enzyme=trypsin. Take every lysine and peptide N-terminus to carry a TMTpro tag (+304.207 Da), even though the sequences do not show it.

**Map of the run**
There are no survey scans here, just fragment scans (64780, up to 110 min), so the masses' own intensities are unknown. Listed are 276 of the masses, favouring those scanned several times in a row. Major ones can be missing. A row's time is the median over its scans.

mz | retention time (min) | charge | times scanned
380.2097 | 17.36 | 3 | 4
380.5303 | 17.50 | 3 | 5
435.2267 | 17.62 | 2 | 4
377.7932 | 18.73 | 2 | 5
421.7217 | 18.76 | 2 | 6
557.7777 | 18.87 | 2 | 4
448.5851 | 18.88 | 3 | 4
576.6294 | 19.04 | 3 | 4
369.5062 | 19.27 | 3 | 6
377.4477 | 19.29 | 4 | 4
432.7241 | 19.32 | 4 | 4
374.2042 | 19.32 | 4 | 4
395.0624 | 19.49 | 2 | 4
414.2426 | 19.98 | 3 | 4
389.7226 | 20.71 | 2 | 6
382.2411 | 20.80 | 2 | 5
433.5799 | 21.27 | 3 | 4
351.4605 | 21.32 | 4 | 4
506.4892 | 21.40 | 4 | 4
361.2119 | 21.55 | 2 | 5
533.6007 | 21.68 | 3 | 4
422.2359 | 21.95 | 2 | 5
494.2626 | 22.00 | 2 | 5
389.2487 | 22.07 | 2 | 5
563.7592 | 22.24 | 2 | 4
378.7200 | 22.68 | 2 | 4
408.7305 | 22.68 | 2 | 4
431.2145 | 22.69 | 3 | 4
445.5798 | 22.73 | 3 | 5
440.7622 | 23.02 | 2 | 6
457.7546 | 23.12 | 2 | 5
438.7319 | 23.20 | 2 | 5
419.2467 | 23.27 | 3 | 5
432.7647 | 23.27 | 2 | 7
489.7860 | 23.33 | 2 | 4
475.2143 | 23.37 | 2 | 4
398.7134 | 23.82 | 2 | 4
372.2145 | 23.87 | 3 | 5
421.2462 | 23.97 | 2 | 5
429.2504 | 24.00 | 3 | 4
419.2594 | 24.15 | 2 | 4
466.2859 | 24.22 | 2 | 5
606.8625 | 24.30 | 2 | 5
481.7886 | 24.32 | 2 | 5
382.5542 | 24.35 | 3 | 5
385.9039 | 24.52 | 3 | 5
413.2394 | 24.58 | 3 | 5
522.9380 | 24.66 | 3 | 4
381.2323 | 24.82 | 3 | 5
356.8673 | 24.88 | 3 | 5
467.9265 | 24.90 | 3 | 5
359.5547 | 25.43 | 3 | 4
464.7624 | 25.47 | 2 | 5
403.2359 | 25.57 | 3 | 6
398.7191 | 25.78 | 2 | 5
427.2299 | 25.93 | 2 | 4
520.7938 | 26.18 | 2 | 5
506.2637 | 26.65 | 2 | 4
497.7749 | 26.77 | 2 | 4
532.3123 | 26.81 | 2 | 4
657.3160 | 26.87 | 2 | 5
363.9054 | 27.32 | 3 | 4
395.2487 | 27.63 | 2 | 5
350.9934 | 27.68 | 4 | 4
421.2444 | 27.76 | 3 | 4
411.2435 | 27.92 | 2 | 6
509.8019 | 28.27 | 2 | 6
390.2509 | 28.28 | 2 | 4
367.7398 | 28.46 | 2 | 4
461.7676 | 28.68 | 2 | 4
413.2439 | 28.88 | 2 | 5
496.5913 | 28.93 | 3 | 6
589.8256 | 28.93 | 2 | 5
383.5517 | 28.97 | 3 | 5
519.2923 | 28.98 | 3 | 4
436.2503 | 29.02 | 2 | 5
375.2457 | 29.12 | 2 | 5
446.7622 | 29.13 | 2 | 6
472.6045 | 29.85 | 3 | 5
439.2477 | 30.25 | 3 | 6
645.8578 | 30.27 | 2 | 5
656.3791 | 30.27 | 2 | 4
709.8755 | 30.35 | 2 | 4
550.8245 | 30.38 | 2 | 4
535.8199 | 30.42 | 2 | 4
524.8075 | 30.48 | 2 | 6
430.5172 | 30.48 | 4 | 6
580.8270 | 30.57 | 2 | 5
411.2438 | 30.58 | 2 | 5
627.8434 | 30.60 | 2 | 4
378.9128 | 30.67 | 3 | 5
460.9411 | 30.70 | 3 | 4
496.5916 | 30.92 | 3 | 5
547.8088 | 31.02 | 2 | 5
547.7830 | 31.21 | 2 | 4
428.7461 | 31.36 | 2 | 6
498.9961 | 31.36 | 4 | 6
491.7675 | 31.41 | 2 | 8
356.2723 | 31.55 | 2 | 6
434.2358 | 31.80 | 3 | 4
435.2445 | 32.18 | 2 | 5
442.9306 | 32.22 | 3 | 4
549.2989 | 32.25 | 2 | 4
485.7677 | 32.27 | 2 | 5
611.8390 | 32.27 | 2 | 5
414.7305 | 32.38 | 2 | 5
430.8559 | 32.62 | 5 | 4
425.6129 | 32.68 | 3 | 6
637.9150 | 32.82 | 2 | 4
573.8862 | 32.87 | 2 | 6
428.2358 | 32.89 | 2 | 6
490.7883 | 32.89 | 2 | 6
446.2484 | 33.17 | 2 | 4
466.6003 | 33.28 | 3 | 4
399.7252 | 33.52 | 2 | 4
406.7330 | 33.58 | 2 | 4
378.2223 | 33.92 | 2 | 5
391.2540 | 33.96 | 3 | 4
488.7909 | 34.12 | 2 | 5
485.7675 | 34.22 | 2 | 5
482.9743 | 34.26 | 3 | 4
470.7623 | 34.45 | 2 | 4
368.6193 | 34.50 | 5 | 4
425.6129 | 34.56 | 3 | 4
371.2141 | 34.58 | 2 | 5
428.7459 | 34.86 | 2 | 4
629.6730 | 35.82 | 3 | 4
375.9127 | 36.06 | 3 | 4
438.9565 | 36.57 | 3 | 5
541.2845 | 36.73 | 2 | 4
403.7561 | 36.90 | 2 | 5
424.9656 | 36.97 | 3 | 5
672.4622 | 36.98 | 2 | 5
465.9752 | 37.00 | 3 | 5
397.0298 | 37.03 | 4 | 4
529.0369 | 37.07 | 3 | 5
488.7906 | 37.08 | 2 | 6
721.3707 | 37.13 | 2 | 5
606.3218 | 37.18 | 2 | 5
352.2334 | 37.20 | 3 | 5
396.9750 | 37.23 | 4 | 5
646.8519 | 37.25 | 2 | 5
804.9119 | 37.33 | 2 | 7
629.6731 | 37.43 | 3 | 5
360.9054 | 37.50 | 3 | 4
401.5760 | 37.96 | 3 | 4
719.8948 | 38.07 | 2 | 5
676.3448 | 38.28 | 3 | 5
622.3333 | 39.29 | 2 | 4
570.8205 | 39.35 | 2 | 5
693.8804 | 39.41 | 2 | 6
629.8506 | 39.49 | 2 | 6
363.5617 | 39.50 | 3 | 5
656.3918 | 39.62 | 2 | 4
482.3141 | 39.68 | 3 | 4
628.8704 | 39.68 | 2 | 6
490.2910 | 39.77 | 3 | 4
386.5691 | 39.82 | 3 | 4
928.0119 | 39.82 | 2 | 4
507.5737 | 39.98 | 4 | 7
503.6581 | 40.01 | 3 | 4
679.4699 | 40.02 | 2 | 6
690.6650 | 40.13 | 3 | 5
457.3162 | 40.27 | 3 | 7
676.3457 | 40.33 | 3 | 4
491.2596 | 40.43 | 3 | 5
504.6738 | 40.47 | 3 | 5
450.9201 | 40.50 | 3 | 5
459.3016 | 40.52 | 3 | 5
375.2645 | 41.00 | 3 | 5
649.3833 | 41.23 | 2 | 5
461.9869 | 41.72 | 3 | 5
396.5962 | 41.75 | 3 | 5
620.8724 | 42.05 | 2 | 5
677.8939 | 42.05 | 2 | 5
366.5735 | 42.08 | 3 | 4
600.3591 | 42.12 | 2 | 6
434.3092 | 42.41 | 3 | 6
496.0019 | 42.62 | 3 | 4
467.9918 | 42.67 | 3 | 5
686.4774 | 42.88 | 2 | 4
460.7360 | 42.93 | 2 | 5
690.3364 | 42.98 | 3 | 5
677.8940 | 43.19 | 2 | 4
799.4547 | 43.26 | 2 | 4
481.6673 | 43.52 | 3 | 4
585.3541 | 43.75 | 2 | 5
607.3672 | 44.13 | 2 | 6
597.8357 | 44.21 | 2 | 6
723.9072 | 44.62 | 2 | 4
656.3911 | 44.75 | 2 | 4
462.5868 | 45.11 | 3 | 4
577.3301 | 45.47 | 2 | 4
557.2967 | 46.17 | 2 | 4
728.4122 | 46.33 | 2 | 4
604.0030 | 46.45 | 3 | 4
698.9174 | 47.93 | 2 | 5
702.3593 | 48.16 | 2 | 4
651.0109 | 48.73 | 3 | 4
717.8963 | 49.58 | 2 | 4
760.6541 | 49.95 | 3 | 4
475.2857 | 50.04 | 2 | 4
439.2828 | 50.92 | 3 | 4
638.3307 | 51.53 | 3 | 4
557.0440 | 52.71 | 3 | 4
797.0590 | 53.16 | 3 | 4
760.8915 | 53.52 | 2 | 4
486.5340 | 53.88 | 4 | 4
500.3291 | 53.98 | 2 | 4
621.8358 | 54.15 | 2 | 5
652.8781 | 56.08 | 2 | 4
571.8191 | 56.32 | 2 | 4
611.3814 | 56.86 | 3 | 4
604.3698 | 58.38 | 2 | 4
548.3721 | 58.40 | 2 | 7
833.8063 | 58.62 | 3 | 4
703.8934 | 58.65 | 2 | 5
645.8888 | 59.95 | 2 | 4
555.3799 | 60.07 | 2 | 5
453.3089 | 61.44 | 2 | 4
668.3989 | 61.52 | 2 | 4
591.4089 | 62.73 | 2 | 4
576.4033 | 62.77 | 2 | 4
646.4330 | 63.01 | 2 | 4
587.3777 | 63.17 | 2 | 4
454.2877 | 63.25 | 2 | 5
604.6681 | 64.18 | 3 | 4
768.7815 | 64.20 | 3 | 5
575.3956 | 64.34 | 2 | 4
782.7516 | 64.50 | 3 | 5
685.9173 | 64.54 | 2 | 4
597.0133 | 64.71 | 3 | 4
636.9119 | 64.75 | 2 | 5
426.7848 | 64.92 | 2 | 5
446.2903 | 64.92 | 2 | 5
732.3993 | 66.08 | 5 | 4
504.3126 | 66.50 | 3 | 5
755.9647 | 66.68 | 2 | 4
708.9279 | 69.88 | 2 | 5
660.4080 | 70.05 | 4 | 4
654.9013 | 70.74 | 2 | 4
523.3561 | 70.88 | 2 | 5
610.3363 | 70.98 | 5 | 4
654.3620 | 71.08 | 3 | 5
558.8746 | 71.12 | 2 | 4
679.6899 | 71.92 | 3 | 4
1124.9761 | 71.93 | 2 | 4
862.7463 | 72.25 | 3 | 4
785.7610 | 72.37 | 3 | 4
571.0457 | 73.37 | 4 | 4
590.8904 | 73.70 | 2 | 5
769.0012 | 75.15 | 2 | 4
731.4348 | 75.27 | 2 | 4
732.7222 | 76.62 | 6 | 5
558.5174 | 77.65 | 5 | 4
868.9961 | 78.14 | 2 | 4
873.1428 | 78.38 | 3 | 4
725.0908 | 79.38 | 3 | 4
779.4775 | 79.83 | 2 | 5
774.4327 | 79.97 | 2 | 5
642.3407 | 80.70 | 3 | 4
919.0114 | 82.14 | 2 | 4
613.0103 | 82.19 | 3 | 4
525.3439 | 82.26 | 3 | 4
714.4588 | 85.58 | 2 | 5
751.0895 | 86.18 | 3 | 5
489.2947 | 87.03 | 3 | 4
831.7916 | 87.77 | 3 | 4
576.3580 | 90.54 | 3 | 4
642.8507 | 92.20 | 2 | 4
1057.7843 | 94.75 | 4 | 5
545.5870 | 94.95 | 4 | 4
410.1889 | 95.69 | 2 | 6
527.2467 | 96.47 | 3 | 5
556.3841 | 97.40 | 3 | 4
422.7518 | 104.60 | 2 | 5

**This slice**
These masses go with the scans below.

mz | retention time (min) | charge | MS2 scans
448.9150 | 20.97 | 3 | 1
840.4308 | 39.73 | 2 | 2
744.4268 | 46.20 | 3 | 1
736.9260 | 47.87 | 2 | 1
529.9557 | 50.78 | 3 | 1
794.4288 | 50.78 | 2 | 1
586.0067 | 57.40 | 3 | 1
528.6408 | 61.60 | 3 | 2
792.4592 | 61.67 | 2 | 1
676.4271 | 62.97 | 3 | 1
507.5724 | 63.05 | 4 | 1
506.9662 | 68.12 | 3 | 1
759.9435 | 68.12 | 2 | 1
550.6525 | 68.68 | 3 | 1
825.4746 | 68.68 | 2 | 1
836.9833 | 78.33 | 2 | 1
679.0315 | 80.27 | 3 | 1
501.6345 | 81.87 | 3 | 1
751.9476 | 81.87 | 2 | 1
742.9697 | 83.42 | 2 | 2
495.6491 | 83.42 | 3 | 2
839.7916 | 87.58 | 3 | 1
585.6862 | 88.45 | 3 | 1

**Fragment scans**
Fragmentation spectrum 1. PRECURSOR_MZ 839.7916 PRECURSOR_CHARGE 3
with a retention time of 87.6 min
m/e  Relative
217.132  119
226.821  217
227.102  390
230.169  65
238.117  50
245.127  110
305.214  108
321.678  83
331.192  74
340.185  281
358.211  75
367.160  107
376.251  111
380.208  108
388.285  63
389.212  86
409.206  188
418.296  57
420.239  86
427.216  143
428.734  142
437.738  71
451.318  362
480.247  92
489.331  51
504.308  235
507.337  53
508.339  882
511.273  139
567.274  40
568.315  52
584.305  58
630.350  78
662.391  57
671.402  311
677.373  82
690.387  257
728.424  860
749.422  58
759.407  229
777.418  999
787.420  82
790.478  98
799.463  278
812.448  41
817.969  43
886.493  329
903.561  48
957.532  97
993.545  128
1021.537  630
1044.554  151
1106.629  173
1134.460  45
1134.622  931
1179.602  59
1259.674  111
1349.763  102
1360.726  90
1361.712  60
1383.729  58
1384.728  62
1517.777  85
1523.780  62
Interpretation: AQWSPFLPELSASAGYGK
ID confidence: 99%
Next best: none
Ion assignments: 217.132: internal PF-CO; 227.102: internal PE; 245.127: internal PF; 305.214: tag ion; 340.185: internal LPE; 358.211: internal PFL; 376.251: b1; 427.216: internal PELS; 451.318: y1; 504.308: b2; 508.339: y2; 584.305: internal PFLPE; 662.391: a3; 671.402: y3; 690.387: b3; 728.424: y4; 749.422: a4; 759.407: b4-H2O; 777.418: b4; 799.463: y5; 886.493: y6; 957.532: y7; 993.545: a6; 1021.537: b6; 1044.554: y8; 1106.629: a7; 1134.622: b7; 1360.726: b9; 1383.729: y11; 1384.728: y11 M+1

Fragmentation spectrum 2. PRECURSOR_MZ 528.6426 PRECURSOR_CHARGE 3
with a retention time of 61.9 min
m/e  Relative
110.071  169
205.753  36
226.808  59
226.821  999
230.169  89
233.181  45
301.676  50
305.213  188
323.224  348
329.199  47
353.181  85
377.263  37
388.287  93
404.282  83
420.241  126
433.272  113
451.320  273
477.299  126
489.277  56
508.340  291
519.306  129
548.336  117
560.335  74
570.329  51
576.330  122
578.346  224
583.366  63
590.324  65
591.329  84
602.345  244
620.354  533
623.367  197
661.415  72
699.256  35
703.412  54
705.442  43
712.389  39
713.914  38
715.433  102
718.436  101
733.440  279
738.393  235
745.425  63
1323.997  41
Interpretation: DVTIIDDGK
ID confidence: 99%
Next best: none
Ion assignments: 305.213: tag ion; 420.241: b1; 451.320: y1; 508.340: y2; 519.306: b2; 602.345: b3-H2O; 620.354: b3; 623.367: y3; 705.442: a4; 715.433: b4-H2O; 733.440: b4; 738.393: y4

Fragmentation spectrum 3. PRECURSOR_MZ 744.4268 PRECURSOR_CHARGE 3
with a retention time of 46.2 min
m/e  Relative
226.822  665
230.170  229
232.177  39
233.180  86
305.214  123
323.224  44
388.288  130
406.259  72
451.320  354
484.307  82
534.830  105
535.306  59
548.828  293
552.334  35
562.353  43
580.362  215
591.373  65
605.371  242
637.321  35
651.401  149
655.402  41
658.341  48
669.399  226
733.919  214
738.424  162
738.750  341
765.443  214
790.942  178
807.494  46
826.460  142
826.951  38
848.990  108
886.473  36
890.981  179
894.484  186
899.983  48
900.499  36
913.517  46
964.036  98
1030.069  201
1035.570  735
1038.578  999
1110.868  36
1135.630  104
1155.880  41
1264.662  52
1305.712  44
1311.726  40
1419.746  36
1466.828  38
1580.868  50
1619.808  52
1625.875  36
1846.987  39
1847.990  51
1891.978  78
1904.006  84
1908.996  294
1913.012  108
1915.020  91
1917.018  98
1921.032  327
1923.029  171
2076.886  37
Interpretation: TEKELQENAEK
ID confidence: 99%
Next best: none
Ion assignments: 305.214: tag ion; 406.259: b1; 451.320: y1; 484.307: b3++; 535.306: b2; 548.828: b4++; 562.353: y2-H2O; 580.362: y2; 605.371: b5++; 651.401: y3; 669.399: b6++; 733.919: b7++; 738.424: precursor-H2O+++; 738.750: precursor-NH3+++; 765.443: y4; 790.942: b8++; 826.460: b9++; 848.990: y9++; 890.981: b10++; 894.484: y5; 913.517: y10++; 1135.630: y7; 1264.662: y8; 1466.828: b7; 1580.868: b8

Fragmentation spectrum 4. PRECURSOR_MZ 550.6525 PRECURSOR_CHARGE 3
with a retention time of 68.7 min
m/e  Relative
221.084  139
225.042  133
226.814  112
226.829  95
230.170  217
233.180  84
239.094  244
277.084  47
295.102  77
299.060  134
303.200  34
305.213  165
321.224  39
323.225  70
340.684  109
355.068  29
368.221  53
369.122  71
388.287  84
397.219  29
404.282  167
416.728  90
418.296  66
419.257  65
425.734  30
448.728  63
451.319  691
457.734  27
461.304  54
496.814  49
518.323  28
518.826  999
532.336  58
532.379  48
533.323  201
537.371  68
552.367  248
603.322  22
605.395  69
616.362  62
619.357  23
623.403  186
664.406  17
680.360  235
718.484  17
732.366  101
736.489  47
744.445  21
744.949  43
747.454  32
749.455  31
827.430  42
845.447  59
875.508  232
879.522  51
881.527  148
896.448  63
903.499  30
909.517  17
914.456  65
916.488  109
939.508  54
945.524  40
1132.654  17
Interpretation: VEM[Oxidation]FSLATK
ID confidence: 99%
Next best: none
Ion assignments: 303.200: y3-H2O++; 305.213: tag ion; 404.282: b1; 451.319: y1; 533.323: b2; 552.367: y2; 605.395: y3-H2O; 616.362: b3-CH4SO; 623.403: y3; 680.360: b3; 718.484: y4-H2O; 736.489: y4; 827.430: b4; 896.448: b5-H2O; 914.456: b5

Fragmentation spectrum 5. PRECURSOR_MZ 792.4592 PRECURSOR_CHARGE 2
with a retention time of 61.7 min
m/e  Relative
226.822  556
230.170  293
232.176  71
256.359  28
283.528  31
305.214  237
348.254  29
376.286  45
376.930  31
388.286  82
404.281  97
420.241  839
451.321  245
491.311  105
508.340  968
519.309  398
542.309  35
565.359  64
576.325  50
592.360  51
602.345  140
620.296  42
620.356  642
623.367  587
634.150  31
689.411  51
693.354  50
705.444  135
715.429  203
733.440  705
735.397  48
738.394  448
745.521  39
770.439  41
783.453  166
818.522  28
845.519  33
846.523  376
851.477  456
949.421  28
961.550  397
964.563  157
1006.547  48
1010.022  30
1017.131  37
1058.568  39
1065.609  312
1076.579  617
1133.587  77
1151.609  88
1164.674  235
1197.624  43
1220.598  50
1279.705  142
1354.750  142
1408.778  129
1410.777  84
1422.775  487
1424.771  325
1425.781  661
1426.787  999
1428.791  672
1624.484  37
Same neutral mass as scan 2, in a different charge state and at about the same time. The peaks in common include that scan's b1, b2, b3, b4, y1, y2, y3 and y4.
Interpretation: DVTIIDDGK
ID confidence: 99%
Next best: none
Ion assignments: 305.214: tag ion; 420.241: b1; 451.321: y1; 491.311: a2; 508.340: y2; 519.309: b2; 592.360: a3; 602.345: b3-H2O; 620.356: b3; 623.367: y3; 705.444: a4; 715.429: b4-H2O; 733.440: b4; 738.394: y4; 783.453: precursor-H2O++; 846.523: b5; 851.477: y5; 961.550: b6; 964.563: y6; 1058.568: b7-H2O; 1065.609: y7; 1076.579: b7; 1164.674: y8

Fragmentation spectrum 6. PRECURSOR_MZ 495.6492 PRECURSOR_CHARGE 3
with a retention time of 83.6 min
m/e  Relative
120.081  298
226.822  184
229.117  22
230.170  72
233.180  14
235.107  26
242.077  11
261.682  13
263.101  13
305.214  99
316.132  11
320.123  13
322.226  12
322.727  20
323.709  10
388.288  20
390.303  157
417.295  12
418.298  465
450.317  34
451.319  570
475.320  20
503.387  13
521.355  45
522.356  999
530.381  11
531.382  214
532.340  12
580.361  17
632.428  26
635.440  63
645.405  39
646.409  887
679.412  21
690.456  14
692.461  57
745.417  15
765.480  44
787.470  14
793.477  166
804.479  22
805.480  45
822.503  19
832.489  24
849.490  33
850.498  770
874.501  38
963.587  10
Interpretation: IIDFGIAK
ID confidence: 99%
Next best: none
Ion assignments: 120.081: Imm-F; 229.117: internal ID; 235.107: internal DF-CO; 261.682: y2++; 263.101: internal DF; 305.214: tag ion; 320.123: internal DFG; 390.303: a1; 418.298: b1; 451.319: y1; 503.387: a2; 522.356: y2; 531.382: b2; 635.440: y3; 646.409: b3; 692.461: y4; 765.480: a4; 793.477: b4; 822.503: y5-NH3; 832.489: b5-H2O; 850.498: b5; 963.587: b6

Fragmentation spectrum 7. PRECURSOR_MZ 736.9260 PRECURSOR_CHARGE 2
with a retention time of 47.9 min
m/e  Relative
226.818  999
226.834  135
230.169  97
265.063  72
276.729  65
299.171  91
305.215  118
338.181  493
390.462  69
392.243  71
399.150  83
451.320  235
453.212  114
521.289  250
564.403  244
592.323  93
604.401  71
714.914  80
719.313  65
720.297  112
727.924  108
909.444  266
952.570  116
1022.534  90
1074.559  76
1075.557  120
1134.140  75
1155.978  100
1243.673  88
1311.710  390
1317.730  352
Interpretation: TDATTDLK
ID confidence: 50%
Next best: none
Ion assignments: 305.215: tag ion; 451.320: y1; 521.289: b2; 564.403: y2; 592.323: b3; 727.924: precursor-H2O++; 909.444: b6; 952.570: y6; 1022.534: b7

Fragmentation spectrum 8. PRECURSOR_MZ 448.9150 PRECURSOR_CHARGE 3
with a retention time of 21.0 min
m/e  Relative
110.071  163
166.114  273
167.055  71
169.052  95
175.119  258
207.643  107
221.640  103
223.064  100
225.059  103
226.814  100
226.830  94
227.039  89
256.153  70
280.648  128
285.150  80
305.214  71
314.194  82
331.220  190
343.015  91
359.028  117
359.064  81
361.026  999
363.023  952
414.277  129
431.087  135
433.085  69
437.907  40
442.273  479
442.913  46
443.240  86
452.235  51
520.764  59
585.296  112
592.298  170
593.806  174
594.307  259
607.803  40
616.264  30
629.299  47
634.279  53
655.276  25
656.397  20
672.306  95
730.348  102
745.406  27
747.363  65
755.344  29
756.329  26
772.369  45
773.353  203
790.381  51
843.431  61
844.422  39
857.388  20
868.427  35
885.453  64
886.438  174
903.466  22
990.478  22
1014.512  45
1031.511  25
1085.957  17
Interpretation: HLTENDRR
ID confidence: 99%
Next best: none
Ion assignments: 110.071: Imm-H; 166.114: y2++; 175.119: y1; 221.640: b1++; 280.648: y4++; 305.214: tag ion; 314.194: y2-NH3; 331.220: y2; 414.277: a1; 442.273: b1; 442.913: precursor-H2O+++; 443.240: precursor-NH3+++; 452.235: y7++; 672.306: y5-NH3; 772.369: y6-H2O; 773.353: y6-NH3; 790.381: y6; 885.453: y7-H2O; 886.438: y7-NH3; 903.466: y7; 1014.512: b6

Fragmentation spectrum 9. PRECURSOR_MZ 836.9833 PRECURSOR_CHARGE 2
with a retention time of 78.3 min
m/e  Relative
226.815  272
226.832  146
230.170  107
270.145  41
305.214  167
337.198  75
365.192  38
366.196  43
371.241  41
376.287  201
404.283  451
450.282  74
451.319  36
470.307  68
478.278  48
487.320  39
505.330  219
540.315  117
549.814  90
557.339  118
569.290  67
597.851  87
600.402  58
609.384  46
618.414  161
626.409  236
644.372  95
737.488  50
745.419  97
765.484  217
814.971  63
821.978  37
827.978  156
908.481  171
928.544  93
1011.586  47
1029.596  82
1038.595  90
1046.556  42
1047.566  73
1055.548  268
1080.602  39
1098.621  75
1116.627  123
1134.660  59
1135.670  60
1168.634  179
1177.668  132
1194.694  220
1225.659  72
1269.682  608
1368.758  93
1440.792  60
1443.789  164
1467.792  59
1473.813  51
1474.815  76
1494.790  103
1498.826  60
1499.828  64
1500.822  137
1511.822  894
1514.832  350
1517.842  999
Interpretation: VTIFYTSPTAIR
ID confidence: 99%
Next best: none
Ion assignments: 270.145: internal PTA; 305.214: tag ion; 376.287: a1; 404.283: b1; 487.320: b2-H2O; 505.330: b2; 540.315: y5-NH3; 557.339: y5; 600.402: b3-H2O; 618.414: b3; 644.372: y6; 737.488: a4; 745.419: y7; 765.484: b4; 827.978: precursor-H2O++; 908.481: y8; 928.544: b5; 1011.586: b6-H2O; 1029.596: b6; 1055.548: y9; 1098.621: b7-H2O; 1116.627: b7; 1168.634: y10; 1269.682: y11

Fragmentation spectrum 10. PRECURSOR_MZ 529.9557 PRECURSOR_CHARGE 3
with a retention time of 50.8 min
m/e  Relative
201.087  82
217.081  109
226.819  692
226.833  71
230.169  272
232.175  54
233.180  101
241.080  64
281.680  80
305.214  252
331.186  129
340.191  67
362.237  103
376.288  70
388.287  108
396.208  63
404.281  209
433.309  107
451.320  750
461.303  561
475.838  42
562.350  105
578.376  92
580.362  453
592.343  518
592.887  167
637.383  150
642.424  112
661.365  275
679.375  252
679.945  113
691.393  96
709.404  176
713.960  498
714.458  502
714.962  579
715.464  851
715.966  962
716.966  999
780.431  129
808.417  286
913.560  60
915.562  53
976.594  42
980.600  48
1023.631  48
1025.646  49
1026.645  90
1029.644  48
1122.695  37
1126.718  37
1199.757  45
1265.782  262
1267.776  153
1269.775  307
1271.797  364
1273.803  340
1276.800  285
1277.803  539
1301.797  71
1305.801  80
Interpretation: GVMSEAEEK
ID confidence: 99%
Next best: none
Ion assignments: 281.680: y2-H2O++; 305.214: tag ion; 362.237: b1; 433.309: a2; 451.320: y1; 461.303: b2; 562.350: y2-H2O; 580.362: y2; 592.343: b3; 661.365: b4-H2O; 679.375: b4; 691.393: y3-H2O; 709.404: y3; 808.417: b5

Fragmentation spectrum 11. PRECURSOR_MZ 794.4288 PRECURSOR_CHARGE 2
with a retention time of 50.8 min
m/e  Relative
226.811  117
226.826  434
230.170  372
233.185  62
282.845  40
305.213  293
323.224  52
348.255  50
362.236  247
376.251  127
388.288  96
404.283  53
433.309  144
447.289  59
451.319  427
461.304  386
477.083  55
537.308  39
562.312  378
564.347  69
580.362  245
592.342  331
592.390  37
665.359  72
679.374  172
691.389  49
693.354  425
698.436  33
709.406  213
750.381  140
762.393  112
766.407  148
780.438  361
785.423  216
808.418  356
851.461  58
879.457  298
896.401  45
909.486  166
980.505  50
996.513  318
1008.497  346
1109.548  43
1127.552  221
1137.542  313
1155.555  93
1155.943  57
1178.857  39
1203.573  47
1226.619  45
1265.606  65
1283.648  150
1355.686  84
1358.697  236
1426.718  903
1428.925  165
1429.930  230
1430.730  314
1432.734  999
The same neutral mass as scan 10, at another charge and at about the same time. Shared peaks include that scan's b1, b2, b3, b4, b5, y1, y2 and y3.
Interpretation: GVMSEAEEK
ID confidence: 99%
Next best: none
Ion assignments: 305.213: tag ion; 362.236: b1; 433.309: a2; 451.319: y1; 461.304: b2; 564.347: a3; 580.362: y2; 592.342: b3; 679.374: b4; 691.389: y3-H2O; 709.406: y3; 780.438: y4; 785.423: precursor-H2O++; 808.418: b5; 851.461: a6; 879.457: b6; 909.486: y5; 980.505: a7; 996.513: y6; 1008.497: b7; 1109.548: y7-H2O; 1127.552: y7; 1137.542: b8; 1226.619: y8

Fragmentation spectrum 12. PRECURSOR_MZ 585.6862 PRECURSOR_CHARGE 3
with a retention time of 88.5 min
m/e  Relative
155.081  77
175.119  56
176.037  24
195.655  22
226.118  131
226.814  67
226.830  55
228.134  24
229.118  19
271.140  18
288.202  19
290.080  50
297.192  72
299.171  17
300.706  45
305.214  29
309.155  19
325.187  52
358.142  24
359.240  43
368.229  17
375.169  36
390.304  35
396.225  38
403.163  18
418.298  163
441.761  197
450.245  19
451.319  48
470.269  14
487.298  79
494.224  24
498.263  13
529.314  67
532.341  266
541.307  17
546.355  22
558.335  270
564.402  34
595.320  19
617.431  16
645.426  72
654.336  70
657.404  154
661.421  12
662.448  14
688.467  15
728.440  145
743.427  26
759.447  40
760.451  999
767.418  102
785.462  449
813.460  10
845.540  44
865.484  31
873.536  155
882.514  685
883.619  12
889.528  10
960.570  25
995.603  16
Interpretation: INLDIPGAVAQALR
ID confidence: 99%
Next best: none
Ion assignments: 155.081: internal PG; 175.119: y1; 226.118: internal PGA; 228.134: internal NL; 229.118: internal LD; 271.140: internal AQA; 288.202: y2; 299.171: internal VAQ; 305.214: tag ion; 325.187: internal PGAV; 359.240: y3; 390.304: a1; 396.225: internal PGAVA; 418.298: b1; 441.761: y9++; 470.269: y4-NH3; 487.298: y4; 532.341: b2; 541.307: y5-NH3; 558.335: y5; 617.431: a3; 645.426: b3; 657.404: y6; 728.440: y7; 743.427: b4-NH3; 760.451: b4; 785.462: y8; 845.540: a5; 865.484: y9-NH3; 873.536: b5; 882.514: y9; 995.603: y10

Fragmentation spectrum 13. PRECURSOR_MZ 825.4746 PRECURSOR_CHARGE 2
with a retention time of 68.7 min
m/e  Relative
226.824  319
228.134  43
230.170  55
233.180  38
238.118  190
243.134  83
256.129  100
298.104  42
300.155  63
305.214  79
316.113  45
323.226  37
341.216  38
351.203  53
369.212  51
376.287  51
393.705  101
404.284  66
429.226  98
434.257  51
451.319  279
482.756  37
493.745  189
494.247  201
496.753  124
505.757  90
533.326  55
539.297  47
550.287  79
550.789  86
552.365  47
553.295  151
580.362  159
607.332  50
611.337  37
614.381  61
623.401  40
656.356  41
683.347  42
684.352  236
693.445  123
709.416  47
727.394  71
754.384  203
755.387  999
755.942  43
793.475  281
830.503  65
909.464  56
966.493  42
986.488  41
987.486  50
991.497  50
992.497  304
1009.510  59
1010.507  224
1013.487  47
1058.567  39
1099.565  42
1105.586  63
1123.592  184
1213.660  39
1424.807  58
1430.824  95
Same neutral mass as scan 4, at another charge and at about the same time. The peaks in common include that scan's b1, b2, y1, y2 and y3.
Interpretation: VEM[Oxidation]FSLATK
ID confidence: 90%
Next best: none
Ion assignments: 305.214: tag ion; 376.287: a1; 404.284: b1; 451.319: y1; 533.326: b2; 552.365: y2; 623.401: y3; 793.475: precursor-CH4SO++
Likely interfering peptide: THDQAELIEEATHLEK, charge 3, m/z 824.78; its peaks: 580.362: y2; 693.445: y3; 830.503: y4; 986.488: b6; 1099.565: b7

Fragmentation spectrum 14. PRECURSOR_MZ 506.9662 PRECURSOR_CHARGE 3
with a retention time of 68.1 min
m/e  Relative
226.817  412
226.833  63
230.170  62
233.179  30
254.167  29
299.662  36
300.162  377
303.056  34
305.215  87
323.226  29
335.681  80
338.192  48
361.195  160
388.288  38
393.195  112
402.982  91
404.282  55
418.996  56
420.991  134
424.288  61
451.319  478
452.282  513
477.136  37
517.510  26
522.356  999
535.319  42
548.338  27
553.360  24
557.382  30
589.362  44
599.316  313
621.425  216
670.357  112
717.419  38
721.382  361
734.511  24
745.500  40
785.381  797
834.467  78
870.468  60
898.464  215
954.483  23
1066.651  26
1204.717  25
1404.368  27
Interpretation: FM[Oxidation]ADLVAK
ID confidence: 99%
Next best: none
Ion assignments: 305.215: tag ion; 424.288: a1; 451.319: y1; 452.282: b1; 522.356: y2; 535.319: b2-CH4SO; 599.316: b2; 621.425: y3; 670.357: b3; 721.382: b4-CH4SO; 734.511: y4; 785.381: b4; 834.467: b5-CH4SO; 870.468: a5; 898.464: b5

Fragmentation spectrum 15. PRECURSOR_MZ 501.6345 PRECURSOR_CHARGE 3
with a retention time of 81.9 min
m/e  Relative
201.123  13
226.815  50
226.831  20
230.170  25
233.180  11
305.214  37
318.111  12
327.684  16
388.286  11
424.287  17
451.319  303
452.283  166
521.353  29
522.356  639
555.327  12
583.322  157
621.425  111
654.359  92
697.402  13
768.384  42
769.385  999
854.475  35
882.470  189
Against scan 14, this peptide measures about 16.00 Da lighter. Recurring here: that scan's b1, y1, y2 and y3. Shifted by that mass: scan 14's b2 to 583.322, b3 to 654.359, b4 to 769.385, b5 to 882.470.
Interpretation: FMADLVAK
ID confidence: 99%
Next best: none
Ion assignments: 305.214: tag ion; 318.111: internal MAD; 424.287: a1; 451.319: y1; 452.283: b1; 522.356: y2; 555.327: a2; 583.322: b2; 621.425: y3; 654.359: b3; 769.385: b4; 854.475: a5; 882.470: b5

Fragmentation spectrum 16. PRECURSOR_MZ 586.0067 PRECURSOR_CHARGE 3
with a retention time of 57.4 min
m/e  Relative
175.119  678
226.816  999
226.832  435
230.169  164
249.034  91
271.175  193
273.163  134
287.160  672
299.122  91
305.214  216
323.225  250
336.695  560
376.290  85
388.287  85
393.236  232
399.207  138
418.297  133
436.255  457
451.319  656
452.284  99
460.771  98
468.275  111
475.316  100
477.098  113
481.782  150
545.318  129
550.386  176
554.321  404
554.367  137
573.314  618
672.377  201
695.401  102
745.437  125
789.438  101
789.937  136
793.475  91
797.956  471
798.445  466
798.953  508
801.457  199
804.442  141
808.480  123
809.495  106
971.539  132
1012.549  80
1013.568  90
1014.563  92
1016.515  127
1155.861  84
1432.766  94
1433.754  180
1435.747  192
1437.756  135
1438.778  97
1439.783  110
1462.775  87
Interpretation: MHVLYSGNVK
ID confidence: 99%
Next best: none
Ion assignments: 287.160: b2++; 305.214: tag ion; 336.695: b3++; 393.236: b4++; 436.255: b1; 451.319: y1; 545.318: a2; 550.386: y2; 573.314: b2; 672.377: b3; 808.480: y5; 971.539: y6

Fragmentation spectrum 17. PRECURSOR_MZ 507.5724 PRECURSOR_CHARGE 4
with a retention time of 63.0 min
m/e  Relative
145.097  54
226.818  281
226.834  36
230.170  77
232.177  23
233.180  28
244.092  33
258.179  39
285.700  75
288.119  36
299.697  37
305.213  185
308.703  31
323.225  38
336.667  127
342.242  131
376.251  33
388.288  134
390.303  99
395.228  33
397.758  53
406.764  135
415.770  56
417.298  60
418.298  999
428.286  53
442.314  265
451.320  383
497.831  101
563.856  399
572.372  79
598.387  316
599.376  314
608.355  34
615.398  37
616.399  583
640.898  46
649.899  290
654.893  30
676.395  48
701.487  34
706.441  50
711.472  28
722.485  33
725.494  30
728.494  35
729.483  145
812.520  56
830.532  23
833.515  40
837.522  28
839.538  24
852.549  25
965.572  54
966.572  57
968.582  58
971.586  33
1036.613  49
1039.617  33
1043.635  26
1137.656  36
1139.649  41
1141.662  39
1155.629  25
Interpretation: LPTLTADQKK
ID confidence: 99%
Next best: none
Ion assignments: 244.092: internal DQ; 288.119: internal TAD; 305.213: tag ion; 390.303: a1; 418.298: b1; 442.314: y2++; 451.320: y1; 497.831: y3-NH3++; 563.856: y4++; 598.387: b3-H2O; 599.376: y5++; 616.399: b3; 640.898: y6-H2O++; 649.899: y6++; 676.395: internal DQK; 701.487: a4; 706.441: y7++; 711.472: b4-H2O; 729.483: b4; 812.520: b5-H2O; 830.532: b5

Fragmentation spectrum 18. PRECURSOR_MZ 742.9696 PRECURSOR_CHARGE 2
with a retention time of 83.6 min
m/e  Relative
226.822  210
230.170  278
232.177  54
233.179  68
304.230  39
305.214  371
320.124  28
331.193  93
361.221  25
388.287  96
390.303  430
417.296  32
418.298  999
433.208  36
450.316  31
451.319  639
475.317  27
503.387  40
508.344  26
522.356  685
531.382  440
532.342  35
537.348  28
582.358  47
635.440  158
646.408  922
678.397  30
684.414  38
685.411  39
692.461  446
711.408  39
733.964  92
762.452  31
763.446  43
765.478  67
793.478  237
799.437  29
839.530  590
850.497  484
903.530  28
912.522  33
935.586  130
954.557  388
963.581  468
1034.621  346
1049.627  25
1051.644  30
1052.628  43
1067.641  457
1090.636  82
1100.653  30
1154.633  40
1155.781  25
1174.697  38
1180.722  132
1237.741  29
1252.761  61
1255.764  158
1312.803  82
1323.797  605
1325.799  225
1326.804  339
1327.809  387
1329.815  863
Same neutral mass as scan 6, in a different charge state and at about the same time. The peaks in common include scan 6's b3, b4, b5, b6, y1, y2, y3 and y4.
Interpretation: IIDFGIAK
ID confidence: 99%
Next best: none
Ion assignments: 305.214: tag ion; 320.124: internal DFG; 390.303: a1; 418.298: b1; 433.208: internal IDFG; 451.319: y1; 503.387: a2; 522.356: y2; 531.382: b2; 635.440: y3; 646.408: b3; 692.461: y4; 733.964: precursor-H2O++; 765.478: a4; 793.478: b4; 839.530: y5; 850.497: b5; 935.586: a6; 954.557: y6; 963.581: b6; 1034.621: b7; 1049.627: y7-H2O; 1067.641: y7

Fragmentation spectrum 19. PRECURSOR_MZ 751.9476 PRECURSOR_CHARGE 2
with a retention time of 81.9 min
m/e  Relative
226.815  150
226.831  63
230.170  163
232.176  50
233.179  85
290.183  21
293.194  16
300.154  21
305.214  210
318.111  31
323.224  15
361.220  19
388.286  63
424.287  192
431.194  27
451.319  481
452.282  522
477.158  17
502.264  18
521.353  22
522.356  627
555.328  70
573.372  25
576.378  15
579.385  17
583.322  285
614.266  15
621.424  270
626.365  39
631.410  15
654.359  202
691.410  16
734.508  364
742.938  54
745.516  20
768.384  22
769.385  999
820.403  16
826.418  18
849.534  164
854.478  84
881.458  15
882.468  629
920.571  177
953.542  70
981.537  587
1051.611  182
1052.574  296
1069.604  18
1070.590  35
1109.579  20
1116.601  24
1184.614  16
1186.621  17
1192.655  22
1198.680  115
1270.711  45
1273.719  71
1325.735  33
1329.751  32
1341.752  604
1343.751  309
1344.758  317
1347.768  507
The same neutral mass as scan 15, at another charge and at about the same time. Shared peaks include scan 15's b1, b2, b3, b4, b5, y1, y2 and y3.
Interpretation: FMADLVAK
ID confidence: 99%
Next best: none
Ion assignments: 300.154: internal ADL; 305.214: tag ion; 318.111: internal MAD; 424.287: a1; 431.194: internal MADL; 451.319: y1; 452.282: b1; 522.356: y2; 555.328: a2; 583.322: b2; 621.424: y3; 626.365: a3; 654.359: b3; 734.508: y4; 742.938: precursor-H2O++; 769.385: b4; 849.534: y5; 854.478: a5; 882.468: b5; 920.571: y6; 953.542: a6; 981.537: b6; 1051.611: y7; 1052.574: b7

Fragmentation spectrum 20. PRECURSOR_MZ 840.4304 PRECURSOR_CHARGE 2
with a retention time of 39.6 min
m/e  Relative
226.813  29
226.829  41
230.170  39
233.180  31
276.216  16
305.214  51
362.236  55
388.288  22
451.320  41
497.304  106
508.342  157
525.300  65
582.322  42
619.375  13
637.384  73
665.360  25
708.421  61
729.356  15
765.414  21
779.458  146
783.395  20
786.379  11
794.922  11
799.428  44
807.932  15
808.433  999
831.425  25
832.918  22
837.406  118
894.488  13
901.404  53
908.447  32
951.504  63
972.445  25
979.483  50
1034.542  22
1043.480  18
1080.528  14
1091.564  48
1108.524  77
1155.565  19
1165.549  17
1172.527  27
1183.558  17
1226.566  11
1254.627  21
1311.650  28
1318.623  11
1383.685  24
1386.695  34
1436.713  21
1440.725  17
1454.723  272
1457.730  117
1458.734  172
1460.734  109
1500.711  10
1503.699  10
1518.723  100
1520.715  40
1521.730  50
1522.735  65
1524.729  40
Interpretation: GYGM[Oxidation]GDAAEGK
ID confidence: 99%
Next best: none
Ion assignments: 305.214: tag ion; 362.236: b1; 451.320: y1; 497.304: a2; 508.342: y2; 525.300: b2; 582.322: b3; 619.375: y3-H2O; 637.384: y3; 665.360: b4-CH4SO; 708.421: y4; 729.356: b4; 779.458: y5; 786.379: b5; 808.433: precursor-CH4SO++; 831.425: precursor-H2O++; 837.406: b6-CH4SO; 894.488: y6; 901.404: b6; 908.447: b7-CH4SO; 951.504: y7; 972.445: b7; 979.483: b8-CH4SO; 1034.542: y8-CH4SO; 1043.480: b8; 1080.528: y8-H2O; 1091.564: y9-CH4SO; 1108.524: b9-CH4SO; 1155.565: y9; 1165.549: b10-CH4SO; 1172.527: b9; 1254.627: y10-CH4SO; 1318.623: y10

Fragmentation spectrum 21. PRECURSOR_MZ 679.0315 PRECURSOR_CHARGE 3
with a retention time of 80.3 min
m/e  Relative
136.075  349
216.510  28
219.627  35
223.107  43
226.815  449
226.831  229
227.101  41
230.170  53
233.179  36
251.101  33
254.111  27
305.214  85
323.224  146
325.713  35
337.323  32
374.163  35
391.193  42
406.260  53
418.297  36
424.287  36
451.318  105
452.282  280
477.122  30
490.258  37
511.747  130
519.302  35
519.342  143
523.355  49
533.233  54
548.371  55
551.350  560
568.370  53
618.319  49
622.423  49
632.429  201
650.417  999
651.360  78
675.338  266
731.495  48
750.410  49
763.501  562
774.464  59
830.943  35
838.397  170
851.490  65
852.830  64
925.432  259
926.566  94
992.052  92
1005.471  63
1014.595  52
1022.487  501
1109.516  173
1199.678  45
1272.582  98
Interpretation: FVVLYSPSYGQVSER
ID confidence: 99%
Next best: none
Ion assignments: 136.075: Imm-Y; 223.107: internal YS-CO; 251.101: internal YS; 305.214: tag ion; 374.163: y3-NH3; 391.193: y3; 424.287: a1; 452.282: b1; 490.258: y4; 511.747: y9++; 523.355: a2; 533.233: internal PSYGQ; 551.350: b2; 618.319: y5; 622.423: a3; 650.417: b3; 675.338: y6; 763.501: b4; 838.397: y7; 925.432: y8; 926.566: b5; 1022.487: y9; 1109.516: y10; 1272.582: y11

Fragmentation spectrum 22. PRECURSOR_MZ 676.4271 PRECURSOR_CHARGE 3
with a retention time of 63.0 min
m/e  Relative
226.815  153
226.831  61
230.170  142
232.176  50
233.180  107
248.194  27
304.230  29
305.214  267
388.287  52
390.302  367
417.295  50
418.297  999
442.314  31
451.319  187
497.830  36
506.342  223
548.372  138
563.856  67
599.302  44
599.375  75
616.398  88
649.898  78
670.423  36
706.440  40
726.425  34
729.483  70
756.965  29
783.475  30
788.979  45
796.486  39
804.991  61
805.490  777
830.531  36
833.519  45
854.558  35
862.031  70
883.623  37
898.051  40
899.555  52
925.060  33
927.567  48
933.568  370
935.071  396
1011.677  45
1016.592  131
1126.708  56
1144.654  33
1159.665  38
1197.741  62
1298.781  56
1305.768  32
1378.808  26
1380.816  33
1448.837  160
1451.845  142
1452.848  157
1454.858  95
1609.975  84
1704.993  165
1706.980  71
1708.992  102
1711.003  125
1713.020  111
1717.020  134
The same neutral mass as scan 17, in a different charge state and at about the same time. Shared peaks include that scan's b4, b5, y1, y2++, y4++, y5++, y6++ and y7++.
Interpretation: LPTLTADQKK
ID confidence: 99%
Next best: none
Ion assignments: 305.214: tag ion; 390.302: a1; 418.297: b1; 442.314: y2++; 451.319: y1; 497.830: y3-NH3++; 506.342: y3++; 563.856: y4++; 599.302: internal PTLTAD; 599.375: y5++; 616.398: b3; 649.898: y6++; 670.423: precursor-H2O+++; 706.440: y7++; 729.483: b4; 756.965: y8++; 788.979: b9++; 796.486: y9-H2O++; 805.490: y9++; 830.531: b5; 883.623: y2; 1011.677: y3; 1016.592: b7; 1126.708: y4; 1144.654: b8; 1197.741: y5; 1298.781: y6; 1609.975: y9

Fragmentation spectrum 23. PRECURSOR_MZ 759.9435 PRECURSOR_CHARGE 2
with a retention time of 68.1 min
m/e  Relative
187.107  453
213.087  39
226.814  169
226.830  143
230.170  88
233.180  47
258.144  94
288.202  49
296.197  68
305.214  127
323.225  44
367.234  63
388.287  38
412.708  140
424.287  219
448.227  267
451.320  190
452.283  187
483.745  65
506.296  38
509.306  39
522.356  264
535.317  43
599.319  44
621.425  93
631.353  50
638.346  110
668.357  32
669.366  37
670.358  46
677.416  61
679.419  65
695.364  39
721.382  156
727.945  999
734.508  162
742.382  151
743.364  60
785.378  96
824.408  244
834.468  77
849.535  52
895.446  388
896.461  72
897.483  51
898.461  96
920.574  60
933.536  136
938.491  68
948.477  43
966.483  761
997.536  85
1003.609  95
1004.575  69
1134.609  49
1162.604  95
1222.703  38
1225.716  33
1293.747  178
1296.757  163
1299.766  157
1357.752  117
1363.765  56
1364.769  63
The same neutral mass as scan 14, at another charge and at about the same time. The peaks in common include that scan's b2, b3, b4, b5, y1, y2, y3 and y4.
Interpretation: FM[Oxidation]ADLVAK
ID confidence: 99%
Next best: none
Ion assignments: 305.214: tag ion; 424.287: a1; 451.320: y1; 452.283: b1; 522.356: y2; 535.317: b2-CH4SO; 599.319: b2; 621.425: y3; 670.358: b3; 721.382: b4-CH4SO; 727.945: precursor-CH4SO++; 734.508: y4; 785.378: b4; 834.468: b5-CH4SO; 849.535: y5; 898.461: b5; 920.574: y6; 933.536: b6-CH4SO; 997.536: b6; 1003.609: y7-CH4SO; 1004.575: b7-CH4SO

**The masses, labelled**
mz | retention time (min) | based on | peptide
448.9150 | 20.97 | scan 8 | HLTENDRR
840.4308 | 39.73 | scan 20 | GYGM[Oxidation]GDAAEGK
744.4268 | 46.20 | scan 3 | TEKELQENAEK
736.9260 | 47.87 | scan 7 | TDATTDLK (uncertain)
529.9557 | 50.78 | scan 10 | GVMSEAEEK
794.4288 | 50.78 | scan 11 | GVMSEAEEK
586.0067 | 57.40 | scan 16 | MHVLYSGNVK
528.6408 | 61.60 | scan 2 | DVTIIDDGK
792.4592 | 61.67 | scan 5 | DVTIIDDGK
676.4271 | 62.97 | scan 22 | LPTLTADQKK
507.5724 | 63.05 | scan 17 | LPTLTADQKK
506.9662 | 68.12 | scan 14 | FM[Oxidation]ADLVAK
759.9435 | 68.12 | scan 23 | FM[Oxidation]ADLVAK
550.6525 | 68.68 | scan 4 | VEM[Oxidation]FSLATK
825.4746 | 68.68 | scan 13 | VEM[Oxidation]FSLATK
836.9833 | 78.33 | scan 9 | VTIFYTSPTAIR
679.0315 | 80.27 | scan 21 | FVVLYSPSYGQVSER
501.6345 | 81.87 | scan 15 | FMADLVAK
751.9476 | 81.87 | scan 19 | FMADLVAK
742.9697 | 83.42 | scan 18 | IIDFGIAK
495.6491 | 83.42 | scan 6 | IIDFGIAK
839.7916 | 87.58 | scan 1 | AQWSPFLPELSASAGYGK
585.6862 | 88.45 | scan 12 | INLDIPGAVAQALR